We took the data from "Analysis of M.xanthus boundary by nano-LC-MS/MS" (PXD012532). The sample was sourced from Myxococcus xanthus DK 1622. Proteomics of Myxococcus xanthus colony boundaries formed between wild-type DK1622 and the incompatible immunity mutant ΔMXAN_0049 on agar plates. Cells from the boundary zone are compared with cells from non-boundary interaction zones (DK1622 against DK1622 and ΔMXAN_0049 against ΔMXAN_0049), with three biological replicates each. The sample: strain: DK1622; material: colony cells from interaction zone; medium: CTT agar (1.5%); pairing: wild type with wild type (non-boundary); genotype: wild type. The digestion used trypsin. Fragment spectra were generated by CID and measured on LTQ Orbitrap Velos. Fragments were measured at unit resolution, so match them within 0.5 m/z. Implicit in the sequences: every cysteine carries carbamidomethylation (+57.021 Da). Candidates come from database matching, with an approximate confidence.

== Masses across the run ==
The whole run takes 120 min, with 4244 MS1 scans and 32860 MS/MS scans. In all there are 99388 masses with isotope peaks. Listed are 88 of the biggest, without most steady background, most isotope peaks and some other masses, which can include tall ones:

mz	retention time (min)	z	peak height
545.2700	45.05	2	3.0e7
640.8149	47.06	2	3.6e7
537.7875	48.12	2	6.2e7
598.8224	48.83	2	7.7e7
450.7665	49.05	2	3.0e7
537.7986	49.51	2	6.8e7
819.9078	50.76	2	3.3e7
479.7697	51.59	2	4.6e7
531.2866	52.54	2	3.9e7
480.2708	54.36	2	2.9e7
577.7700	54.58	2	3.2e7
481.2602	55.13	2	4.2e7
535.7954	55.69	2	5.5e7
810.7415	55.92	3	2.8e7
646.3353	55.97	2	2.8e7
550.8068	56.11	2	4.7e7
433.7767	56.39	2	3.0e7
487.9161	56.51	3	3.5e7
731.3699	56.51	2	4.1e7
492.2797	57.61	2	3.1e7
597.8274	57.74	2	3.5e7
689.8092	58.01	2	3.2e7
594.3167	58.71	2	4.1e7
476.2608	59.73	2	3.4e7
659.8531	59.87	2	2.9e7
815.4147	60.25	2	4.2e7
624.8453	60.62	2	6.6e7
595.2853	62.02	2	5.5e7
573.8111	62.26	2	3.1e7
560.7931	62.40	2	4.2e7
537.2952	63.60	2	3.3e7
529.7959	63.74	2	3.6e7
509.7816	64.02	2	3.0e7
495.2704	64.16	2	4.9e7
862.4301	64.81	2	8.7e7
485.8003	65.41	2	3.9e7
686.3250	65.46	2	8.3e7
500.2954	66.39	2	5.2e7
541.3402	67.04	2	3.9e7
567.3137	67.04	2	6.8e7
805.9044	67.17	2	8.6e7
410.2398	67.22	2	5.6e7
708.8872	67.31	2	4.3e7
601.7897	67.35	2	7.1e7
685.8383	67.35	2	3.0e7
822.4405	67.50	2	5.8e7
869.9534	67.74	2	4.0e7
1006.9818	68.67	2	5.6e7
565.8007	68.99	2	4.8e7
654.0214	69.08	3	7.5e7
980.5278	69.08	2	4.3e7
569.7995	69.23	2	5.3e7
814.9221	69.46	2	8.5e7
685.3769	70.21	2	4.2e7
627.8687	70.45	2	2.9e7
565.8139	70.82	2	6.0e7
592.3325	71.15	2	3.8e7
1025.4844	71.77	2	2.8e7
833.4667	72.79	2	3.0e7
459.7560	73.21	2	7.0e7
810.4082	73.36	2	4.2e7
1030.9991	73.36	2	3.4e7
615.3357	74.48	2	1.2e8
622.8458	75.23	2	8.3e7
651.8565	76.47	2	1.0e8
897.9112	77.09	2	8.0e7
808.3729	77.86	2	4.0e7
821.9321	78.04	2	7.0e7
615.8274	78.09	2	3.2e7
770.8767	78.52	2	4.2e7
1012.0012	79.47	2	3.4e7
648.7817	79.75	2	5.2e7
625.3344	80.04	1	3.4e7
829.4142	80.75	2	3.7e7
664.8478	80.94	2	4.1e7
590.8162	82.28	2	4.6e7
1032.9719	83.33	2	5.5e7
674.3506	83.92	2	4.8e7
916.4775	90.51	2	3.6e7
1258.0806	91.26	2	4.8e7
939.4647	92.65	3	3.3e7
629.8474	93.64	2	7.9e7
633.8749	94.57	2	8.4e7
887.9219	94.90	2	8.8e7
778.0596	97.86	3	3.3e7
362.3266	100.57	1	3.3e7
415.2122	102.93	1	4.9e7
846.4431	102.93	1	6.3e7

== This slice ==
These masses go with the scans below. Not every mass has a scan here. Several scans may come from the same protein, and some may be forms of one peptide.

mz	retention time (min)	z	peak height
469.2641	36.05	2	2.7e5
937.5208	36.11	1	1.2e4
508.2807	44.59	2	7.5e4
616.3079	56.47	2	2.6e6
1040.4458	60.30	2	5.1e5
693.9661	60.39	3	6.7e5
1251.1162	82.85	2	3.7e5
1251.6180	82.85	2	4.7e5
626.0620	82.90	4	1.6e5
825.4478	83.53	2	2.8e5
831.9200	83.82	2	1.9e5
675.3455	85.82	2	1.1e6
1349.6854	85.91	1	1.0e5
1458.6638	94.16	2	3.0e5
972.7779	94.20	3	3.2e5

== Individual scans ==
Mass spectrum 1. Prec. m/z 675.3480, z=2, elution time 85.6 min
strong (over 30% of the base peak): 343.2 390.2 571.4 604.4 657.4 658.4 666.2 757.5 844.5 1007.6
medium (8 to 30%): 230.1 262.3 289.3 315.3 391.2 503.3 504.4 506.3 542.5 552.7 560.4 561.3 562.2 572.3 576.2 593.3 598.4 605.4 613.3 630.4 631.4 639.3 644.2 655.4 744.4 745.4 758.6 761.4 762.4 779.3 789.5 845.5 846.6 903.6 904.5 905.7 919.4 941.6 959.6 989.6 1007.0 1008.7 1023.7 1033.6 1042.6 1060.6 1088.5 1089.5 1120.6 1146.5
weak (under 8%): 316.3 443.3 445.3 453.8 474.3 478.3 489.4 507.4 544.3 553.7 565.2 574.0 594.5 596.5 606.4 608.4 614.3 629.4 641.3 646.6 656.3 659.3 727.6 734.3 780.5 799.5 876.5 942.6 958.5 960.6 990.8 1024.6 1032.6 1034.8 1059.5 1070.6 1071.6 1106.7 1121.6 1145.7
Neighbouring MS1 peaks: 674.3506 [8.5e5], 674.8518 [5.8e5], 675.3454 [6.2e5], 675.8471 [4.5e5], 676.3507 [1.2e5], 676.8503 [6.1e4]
Explained peaks: 262.3 [y2], 474.3 [y4], 571.4 [y5], 757.5 [y6], 844.5 [y7], 1007.6 [y8], 1120.6 [y9], 230.1 [b2], 343.2 [b3], 506.3 [b4], 593.3 [b5], 779.3 [b6], 876.5 [b7], 1088.5 [b9], 489.4 [b4-NH3], 576.2 [b5-NH3], 761.4 [b6-H2O], 762.4 [b6-NH3], 1070.6 [b9-H2O], 315.3 [a3], 478.3 [a4], 1060.6 [a9], 989.6 [b8 or y8-H2O], 666.2 [precursor-H2O++], 507.4 [b4 isotope], 572.3 [y5 isotope], 758.6 [y6 isotope], 845.5 [y7 isotope], 1008.7 [y8 isotope], 1089.5 [b9 isotope], 1121.6 [y9 isotope]
Potential peptides:
1. DNIYSWPLVSR, high

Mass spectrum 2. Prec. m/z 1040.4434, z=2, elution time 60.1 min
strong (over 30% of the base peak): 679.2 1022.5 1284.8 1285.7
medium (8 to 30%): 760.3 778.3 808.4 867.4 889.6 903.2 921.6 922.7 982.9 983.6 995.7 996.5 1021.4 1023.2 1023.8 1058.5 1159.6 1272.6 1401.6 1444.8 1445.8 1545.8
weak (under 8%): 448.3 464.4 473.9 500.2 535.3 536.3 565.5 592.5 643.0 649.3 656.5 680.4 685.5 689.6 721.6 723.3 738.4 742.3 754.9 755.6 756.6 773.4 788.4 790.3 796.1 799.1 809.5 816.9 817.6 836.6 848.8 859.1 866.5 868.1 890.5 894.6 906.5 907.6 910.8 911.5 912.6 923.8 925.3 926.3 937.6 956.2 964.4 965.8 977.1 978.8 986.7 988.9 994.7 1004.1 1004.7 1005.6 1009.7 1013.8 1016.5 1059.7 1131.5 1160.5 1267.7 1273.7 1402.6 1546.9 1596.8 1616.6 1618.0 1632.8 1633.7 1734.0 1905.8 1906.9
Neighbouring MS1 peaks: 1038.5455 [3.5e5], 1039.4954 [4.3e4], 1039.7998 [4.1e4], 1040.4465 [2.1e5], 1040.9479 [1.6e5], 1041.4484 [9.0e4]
Explained peaks: 464.4 [y4], 592.5 [y5], 679.2 [y6], 808.4 [y7], 921.6 [y8], 1058.5 [y9], 1284.8 [y11], 1444.8 [y12], 1545.8 [y13], 1632.8 [y14], 1734.0 [y15], 867.4 [y15++], 903.2 [y16++], 982.9 [y17++], 448.3 [b4], 535.3 [b5], 1022.5 [b9], 1159.6 [b10], 1272.6 [b11], 1401.6 [b12], 1616.6 [b14], 1905.8 [b17], 1267.7 [y11-NH3], 778.3 [b7-H2O], 680.4 [y6 isotope], 809.5 [y7 isotope], 922.7 [y8 isotope], 1059.7 [y9 isotope], 1160.5 [b10 isotope], 1273.7 [b11 isotope], 1285.7 [y11 isotope], 1402.6 [b12 isotope], 1445.8 [y12 isotope], 1546.9 [y13 isotope], 1633.7 [y14 isotope], 1906.9 [b17 isotope]
Potential peptides:
1. DCATSTCPEHLESQFAAR, high

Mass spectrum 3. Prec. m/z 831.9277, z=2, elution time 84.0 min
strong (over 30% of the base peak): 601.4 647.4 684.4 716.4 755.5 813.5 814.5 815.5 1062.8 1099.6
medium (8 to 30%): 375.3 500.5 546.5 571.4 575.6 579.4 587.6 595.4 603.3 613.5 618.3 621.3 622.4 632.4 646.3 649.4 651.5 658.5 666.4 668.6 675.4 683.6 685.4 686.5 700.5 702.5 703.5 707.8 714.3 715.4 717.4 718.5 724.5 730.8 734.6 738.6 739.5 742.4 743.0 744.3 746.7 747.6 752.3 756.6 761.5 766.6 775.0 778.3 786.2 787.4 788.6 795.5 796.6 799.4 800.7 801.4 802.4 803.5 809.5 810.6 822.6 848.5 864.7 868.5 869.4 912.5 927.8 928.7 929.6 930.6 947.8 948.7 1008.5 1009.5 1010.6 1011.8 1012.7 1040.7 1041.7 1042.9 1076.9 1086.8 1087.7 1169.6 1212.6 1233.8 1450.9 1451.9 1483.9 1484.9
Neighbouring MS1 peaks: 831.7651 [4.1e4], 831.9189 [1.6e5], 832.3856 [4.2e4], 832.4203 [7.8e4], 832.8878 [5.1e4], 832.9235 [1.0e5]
Explained peaks: 375.3 [y3], 601.4 [y5], 716.4 [y6], 815.5 [y7], 928.7 [y8], 1099.6 [y10], 1212.6 [y11], 621.3 [b6], 848.5 [b8], 603.3 [b6-H2O], 929.6 [y8 isotope]
Potential peptides:
1. TYDALGNLVDPESLR, fairly high

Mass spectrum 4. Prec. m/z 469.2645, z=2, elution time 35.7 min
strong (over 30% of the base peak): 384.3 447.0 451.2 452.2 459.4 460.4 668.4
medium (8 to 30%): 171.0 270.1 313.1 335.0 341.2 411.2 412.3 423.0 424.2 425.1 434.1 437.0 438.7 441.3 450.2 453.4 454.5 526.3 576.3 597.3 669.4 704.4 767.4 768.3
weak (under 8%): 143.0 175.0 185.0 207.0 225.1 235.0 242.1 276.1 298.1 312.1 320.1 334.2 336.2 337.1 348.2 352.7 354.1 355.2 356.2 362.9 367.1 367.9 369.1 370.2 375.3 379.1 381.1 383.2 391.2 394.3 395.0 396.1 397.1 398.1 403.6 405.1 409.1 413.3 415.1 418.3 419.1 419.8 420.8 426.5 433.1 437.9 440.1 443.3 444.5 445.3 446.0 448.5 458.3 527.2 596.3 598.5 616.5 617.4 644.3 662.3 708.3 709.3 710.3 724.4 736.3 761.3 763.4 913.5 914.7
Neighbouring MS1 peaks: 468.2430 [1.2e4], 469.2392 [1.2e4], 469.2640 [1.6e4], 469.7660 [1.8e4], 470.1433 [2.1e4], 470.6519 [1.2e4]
Explained peaks: 175.0 [y1], 312.1 [y2], 411.2 [y3], 526.3 [y4], 597.3 [y5], 668.4 [y6], 335.0 [y6++], 767.4 [y7], 384.3 [y7++], 171.0 [b2], 270.1 [b3], 341.2 [b4], 412.3 [b5], 763.4 [b8], 242.1 [a3], 413.3 [b5 isotope], 598.5 [y5 isotope], 669.4 [y6 isotope], 768.3 [y7 isotope]
Potential peptides:
1. AVVAADVHR, high

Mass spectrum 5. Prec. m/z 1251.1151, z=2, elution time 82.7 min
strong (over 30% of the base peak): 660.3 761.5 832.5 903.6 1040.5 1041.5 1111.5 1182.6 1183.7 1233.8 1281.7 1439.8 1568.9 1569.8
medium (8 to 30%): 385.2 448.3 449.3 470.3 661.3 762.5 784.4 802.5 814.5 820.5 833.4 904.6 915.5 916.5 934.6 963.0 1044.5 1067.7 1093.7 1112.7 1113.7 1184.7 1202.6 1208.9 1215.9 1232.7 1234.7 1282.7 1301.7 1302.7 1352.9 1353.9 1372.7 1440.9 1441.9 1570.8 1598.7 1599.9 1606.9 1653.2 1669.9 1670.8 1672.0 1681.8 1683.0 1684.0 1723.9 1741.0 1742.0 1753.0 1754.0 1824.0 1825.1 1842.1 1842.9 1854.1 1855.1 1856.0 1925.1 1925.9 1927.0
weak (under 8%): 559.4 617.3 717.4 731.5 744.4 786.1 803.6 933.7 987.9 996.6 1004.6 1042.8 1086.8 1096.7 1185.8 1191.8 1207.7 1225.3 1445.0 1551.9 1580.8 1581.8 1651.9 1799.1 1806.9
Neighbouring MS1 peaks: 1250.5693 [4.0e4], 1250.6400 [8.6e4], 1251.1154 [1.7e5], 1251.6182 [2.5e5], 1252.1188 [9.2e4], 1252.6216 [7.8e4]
Explained peaks: 448.3 [y4], 660.3 [y6], 761.5 [y7], 832.5 [y8], 903.6 [y9], 1040.5 [y10], 1111.5 [y11], 1182.6 [y12], 1281.7 [y13], 1352.9 [y14], 1439.8 [y15], 1568.9 [y16], 1681.8 [y17], 1753.0 [y18], 1854.1 [y19], 1925.1 [y20], 963.0 [y20++], 820.5 [b8], 933.7 [b9], 1598.7 [b16], 1669.9 [b17], 1741.0 [b18], 1842.1 [b19], 744.4 [y7-NH3], 814.5 [y8-H2O], 1551.9 [y16-NH3], 559.4 [b5-H2O], 731.5 [b7-H2O], 802.5 [b8-H2O], 915.5 [b9-H2O], 1044.5 [b10-H2O], 1202.6 [b12-H2O], 1301.7 [b13-H2O], 1302.7 [b13-NH3], 1372.7 [b14-H2O], 1580.8 [b16-H2O], 1651.9 [b17-H2O], 1723.9 [b18-NH3], 1824.0 [b19-H2O], 449.3 [y4 isotope], 661.3 [y6 isotope], 762.5 [y7 isotope], 803.6 [b8-H2O isotope], 833.4 [y8 isotope], 904.6 [y9 isotope], 1041.5 [y10 isotope], 1112.7 [y11 isotope], 1183.7 [y12 isotope], 1282.7 [y13 isotope], 1353.9 [y14 isotope], 1440.9 [y15 isotope], 1569.8 [y16 isotope], 1670.8 [b17 isotope], 1683.0 [y17 isotope], 1754.0 [y18 isotope], 1825.1 [b19-H2O isotope], 1855.1 [y19 isotope], 1925.9 [y20 isotope]
Potential peptides:
1. EFQTAATALESAVAAHAATPDATTR, high

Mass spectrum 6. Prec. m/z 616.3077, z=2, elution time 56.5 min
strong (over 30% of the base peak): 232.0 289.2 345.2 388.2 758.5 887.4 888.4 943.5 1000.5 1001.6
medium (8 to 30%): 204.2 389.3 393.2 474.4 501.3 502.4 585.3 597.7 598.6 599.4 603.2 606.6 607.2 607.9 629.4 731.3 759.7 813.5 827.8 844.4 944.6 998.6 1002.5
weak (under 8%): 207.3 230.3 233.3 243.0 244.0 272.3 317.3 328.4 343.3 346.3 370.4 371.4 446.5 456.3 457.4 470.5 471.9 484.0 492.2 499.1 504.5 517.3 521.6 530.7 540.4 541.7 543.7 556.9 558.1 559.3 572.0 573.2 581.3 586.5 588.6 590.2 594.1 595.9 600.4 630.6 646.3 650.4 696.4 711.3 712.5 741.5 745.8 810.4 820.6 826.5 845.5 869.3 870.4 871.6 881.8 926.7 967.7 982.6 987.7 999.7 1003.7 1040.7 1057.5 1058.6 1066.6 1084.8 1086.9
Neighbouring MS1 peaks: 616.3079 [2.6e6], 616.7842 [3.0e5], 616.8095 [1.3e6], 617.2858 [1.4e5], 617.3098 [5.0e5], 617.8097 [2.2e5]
Explained peaks: 289.2 [y2], 388.2 [y3], 501.3 [y4], 629.4 [y5], 758.5 [y6], 887.4 [y7], 1000.5 [y8], 232.0 [b2], 345.2 [b3], 474.4 [b4], 603.2 [b5], 731.3 [b6], 844.4 [b7], 943.5 [b8], 1057.5 [b9], 982.6 [y8-H2O], 456.3 [b4-H2O], 585.3 [b5-H2O], 826.5 [b7-H2O], 204.2 [a2], 607.2 [precursor-H2O++], 389.3 [y3 isotope], 502.4 [y4 isotope], 586.5 [b5-H2O isotope], 630.6 [y5 isotope], 845.5 [b7 isotope], 888.4 [y7 isotope], 944.6 [b8 isotope], 1001.6 [y8 isotope]
Potential peptides:
1. CAIEEQLVNR, medium
2. CAIEEQIVNR, very low
I/L variants: identical fragment masses.

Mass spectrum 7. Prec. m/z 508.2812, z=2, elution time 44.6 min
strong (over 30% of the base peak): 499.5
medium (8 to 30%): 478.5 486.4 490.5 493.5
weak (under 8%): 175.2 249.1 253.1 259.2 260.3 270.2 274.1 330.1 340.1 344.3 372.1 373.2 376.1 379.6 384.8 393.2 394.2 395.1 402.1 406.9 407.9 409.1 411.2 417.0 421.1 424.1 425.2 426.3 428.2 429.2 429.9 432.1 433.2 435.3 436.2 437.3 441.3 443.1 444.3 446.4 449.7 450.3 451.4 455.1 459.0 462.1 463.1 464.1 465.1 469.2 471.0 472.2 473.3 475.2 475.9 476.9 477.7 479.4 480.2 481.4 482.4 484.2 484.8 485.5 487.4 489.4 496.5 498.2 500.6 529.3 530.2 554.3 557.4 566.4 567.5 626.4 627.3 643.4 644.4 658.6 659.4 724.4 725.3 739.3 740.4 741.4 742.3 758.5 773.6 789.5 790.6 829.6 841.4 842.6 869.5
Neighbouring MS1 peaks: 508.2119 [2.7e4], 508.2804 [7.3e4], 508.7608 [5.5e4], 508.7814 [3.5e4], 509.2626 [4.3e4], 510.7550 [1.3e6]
Explained peaks: 175.2 [y1], 274.1 [y2], 373.2 [y3], 486.4 [y4], 557.4 [y5], 644.4 [y6], 758.5 [y7], 530.2 [b6], 742.3 [b8], 841.4 [b9], 627.3 [y6-NH3], 740.4 [y7-H2O], 725.3 [b8-NH3], 499.5 [precursor-H2O++], 487.4 [y4 isotope], 842.6 [b9 isotope]
Potential peptides:
1. GAENSALVVR, high

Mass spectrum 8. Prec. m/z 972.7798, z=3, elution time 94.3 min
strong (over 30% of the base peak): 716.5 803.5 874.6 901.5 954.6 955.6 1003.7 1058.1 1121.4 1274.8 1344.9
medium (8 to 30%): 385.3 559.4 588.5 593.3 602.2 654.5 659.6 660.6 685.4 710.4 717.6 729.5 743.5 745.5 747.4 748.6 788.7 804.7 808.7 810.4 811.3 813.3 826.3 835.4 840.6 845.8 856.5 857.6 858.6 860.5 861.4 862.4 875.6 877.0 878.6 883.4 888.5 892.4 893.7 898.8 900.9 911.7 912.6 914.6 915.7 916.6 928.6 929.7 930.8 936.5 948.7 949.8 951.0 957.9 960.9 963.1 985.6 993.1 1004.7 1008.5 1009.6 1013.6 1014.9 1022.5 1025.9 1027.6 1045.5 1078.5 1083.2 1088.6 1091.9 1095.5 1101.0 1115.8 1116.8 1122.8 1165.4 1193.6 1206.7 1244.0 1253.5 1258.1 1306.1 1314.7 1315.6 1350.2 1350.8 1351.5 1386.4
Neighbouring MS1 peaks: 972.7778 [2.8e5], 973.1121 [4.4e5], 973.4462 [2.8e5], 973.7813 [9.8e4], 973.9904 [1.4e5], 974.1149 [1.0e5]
Explained peaks: 588.5 [y6], 659.6 [y7], 716.5 [y8], 803.5 [y9], 874.6 [y10], 1003.7 [y11], 1344.9 [y14], 911.7 [y19++], 747.4 [b7], 861.4 [b8], 1008.5 [b9], 1095.5 [b10], 1253.5 [b12], 729.5 [b14++], 1101.0 [b21++], 1258.1 [b25++], 1314.7 [b26++], 1350.2 [b27++], 985.6 [y11-H2O], 1078.5 [b10-NH3], 660.6 [y7 isotope], 717.6 [y8 isotope], 804.7 [y9 isotope], 875.6 [y10 isotope], 1004.7 [y11 isotope], 1009.6 [b9 isotope]
Potential peptides:
1. ITEGCGENFSGTGFDDLLEASGADALAAK, high

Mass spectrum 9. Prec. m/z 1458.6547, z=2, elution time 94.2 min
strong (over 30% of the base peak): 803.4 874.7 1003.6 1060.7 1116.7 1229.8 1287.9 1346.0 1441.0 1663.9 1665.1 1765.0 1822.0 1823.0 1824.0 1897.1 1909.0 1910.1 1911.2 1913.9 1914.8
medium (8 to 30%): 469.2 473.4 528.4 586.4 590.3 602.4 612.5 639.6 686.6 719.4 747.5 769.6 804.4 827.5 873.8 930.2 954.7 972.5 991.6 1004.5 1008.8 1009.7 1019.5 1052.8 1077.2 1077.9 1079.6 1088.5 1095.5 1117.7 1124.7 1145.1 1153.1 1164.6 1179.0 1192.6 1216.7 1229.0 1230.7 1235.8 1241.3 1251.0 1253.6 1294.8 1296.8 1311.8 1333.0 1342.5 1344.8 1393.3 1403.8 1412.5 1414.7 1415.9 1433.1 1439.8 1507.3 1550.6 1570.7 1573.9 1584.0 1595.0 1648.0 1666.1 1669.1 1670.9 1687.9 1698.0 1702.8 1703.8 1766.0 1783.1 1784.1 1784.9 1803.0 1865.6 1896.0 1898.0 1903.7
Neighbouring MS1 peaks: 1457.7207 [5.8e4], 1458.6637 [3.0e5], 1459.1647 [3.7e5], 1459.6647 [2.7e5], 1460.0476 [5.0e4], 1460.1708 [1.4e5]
Same neutral mass as scan 8, at another charge and at about the same time. Recurring here: scan 8's b7, b10, b12, y9, y10, y11 and y14.
Explained peaks: 473.4 [y5], 803.4 [y9], 874.7 [y10], 1003.6 [y11], 1116.7 [y12], 1229.8 [y13], 1344.8 [y14], 1663.9 [y17], 1765.0 [y18], 1822.0 [y19], 1909.0 [y20], 747.5 [b7], 1095.5 [b10], 1253.6 [b12], 1687.9 [b16], 1913.9 [b18], 1896.0 [b18-H2O], 590.3 [a6], 719.4 [a7], 804.4 [y9 isotope], 1004.5 [y11 isotope], 1117.7 [y12 isotope], 1230.7 [y13 isotope], 1665.1 [y17 isotope], 1766.0 [y18 isotope], 1823.0 [y19 isotope], 1910.1 [y20 isotope], 1914.8 [b18 isotope]
Potential peptides:
1. ITEGCGENFSGTGFDDLLEASGADALAAK, fairly high

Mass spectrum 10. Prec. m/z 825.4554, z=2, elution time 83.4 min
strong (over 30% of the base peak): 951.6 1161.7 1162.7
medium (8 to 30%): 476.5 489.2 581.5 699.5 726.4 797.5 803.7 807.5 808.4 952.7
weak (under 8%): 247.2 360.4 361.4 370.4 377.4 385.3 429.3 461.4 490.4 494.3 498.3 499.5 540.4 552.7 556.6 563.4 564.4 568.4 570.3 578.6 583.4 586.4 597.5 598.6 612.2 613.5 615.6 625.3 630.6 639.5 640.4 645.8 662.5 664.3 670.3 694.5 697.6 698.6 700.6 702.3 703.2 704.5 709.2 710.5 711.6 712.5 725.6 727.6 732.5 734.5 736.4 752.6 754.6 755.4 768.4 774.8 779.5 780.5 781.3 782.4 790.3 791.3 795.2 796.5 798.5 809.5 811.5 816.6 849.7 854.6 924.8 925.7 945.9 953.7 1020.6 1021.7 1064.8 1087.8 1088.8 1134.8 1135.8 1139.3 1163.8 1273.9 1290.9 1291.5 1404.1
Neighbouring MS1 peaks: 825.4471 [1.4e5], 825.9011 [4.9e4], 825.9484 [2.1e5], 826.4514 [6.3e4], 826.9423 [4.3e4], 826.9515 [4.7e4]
Explained peaks: 377.4 [y3], 563.4 [y5], 726.4 [y6], 797.5 [y7], 951.6 [y9], 1161.7 [y11], 581.5 [y11++], 247.2 [b2], 360.4 [b3], 489.2 [b4], 586.4 [b5], 699.5 [b6], 796.5 [b7], 1087.8 [b10], 780.5 [y7-NH3], 568.4 [b5-H2O], 461.4 [a4], 476.5 [y9++ or y4], 700.6 [b6 isotope], 727.6 [y6 isotope], 798.5 [y7 isotope], 952.7 [y9 isotope], 1088.8 [b10 isotope], 1162.7 [y11 isotope]
Potential peptides:
1. FVLEPLPGAYSVTTR, fairly high

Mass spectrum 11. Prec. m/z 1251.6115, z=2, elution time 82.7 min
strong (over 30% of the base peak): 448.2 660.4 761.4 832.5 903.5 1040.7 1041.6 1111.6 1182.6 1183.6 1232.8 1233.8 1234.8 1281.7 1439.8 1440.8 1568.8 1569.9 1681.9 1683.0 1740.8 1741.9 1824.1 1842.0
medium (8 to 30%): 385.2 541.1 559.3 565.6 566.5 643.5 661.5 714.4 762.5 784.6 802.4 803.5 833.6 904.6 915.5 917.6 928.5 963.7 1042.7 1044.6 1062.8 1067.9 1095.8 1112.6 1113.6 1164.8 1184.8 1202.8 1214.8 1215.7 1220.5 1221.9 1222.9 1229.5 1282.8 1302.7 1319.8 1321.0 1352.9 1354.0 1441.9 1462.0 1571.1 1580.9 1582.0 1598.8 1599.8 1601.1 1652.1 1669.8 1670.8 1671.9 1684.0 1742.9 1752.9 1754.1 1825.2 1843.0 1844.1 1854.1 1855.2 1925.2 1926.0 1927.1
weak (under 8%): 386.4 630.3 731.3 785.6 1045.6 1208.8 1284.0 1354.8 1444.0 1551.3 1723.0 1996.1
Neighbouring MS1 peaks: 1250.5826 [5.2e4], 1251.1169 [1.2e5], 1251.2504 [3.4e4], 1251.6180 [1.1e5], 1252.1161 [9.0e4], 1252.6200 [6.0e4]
Explained peaks: 448.2 [y4], 660.4 [y6], 761.4 [y7], 832.5 [y8], 903.5 [y9], 1040.7 [y10], 1111.6 [y11], 1182.6 [y12], 1281.7 [y13], 1439.8 [y15], 1568.8 [y16], 1681.9 [y17], 1752.9 [y18], 1854.1 [y19], 1996.1 [y21], 1220.5 [b12], 1319.8 [b13], 1598.8 [b16], 1669.8 [b17], 1740.8 [b18], 1842.0 [b19], 559.3 [b5-H2O], 630.3 [b6-H2O], 731.3 [b7-H2O], 802.4 [b8-H2O], 915.5 [b9-H2O], 1044.6 [b10-H2O], 1302.7 [b13-NH3], 1723.0 [b18-H2O], 661.5 [y6 isotope], 762.5 [y7 isotope], 833.6 [y8 isotope], 904.6 [y9 isotope], 1041.6 [y10 isotope], 1112.6 [y11 isotope], 1183.6 [y12 isotope], 1282.8 [y13 isotope], 1440.8 [y15 isotope], 1569.9 [y16 isotope], 1599.8 [b16 isotope], 1670.8 [b17 isotope], 1683.0 [y17 isotope], 1741.9 [b18 isotope], 1754.1 [y18 isotope], 1843.0 [b19 isotope], 1855.2 [y19 isotope]
Potential peptides:
1. EFQTAATALESAVAAHAATPDATTR with an M+1 precursor, fairly high

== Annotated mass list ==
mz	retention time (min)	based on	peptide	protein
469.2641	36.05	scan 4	AVVAADVHR	Imelysin-like domain-containing protein (Q1D2E3)
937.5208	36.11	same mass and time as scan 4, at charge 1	AVVAADVHR	Imelysin-like domain-containing protein (Q1D2E3)
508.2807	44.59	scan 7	GAENSALVVR	Lipoprotein (Q1DA32)
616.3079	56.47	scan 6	CAIEEQLVNR (I or L uncertain)	Imelysin-like domain-containing protein (Q1D2E3)
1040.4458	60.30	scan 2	DCATSTCPEHLESQFAAR	Imelysin-like domain-containing protein (Q1D2E3)
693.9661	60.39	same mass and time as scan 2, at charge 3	DCATSTCPEHLESQFAAR	Imelysin-like domain-containing protein (Q1D2E3)
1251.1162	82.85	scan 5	EFQTAATALESAVAAHAATPDATTR	Imelysin-like domain-containing protein (Q1D2E3)
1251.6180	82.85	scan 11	EFQTAATALESAVAAHAATPDATTR with an M+1 precursor	Imelysin-like domain-containing protein (Q1D2E3)
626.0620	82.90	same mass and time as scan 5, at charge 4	EFQTAATALESAVAAHAATPDATTR	Imelysin-like domain-containing protein (Q1D2E3)
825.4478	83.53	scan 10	FVLEPLPGAYSVTTR	Lipoprotein (Q1DA32)
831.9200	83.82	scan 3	TYDALGNLVDPESLR	Lipoprotein (Q1DA32)
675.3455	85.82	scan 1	DNIYSWPLVSR	Imelysin-like domain-containing protein (Q1D2E3)
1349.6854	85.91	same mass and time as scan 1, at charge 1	DNIYSWPLVSR	Imelysin-like domain-containing protein (Q1D2E3)
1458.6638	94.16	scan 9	ITEGCGENFSGTGFDDLLEASGADALAAK	Imelysin-like domain-containing protein (Q1D2E3)
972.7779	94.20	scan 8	ITEGCGENFSGTGFDDLLEASGADALAAK	Imelysin-like domain-containing protein (Q1D2E3)

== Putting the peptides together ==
- Scans 1, 2, 4, 5, 6, 8, 9 and 11: 6 peptides of Imelysin-like domain-containing protein (MXAN_5025, Q1D2E3). These scans cover residues 96-120, 158-178, 240-248, 312-329 and 344-372 of its 438 residues.
- Scans 3, 7 and 10: 3 peptides of Lipoprotein (MXAN_2270, Q1DA32). These scans cover residues 189-203, 310-319 and 427-441 of its 768 residues.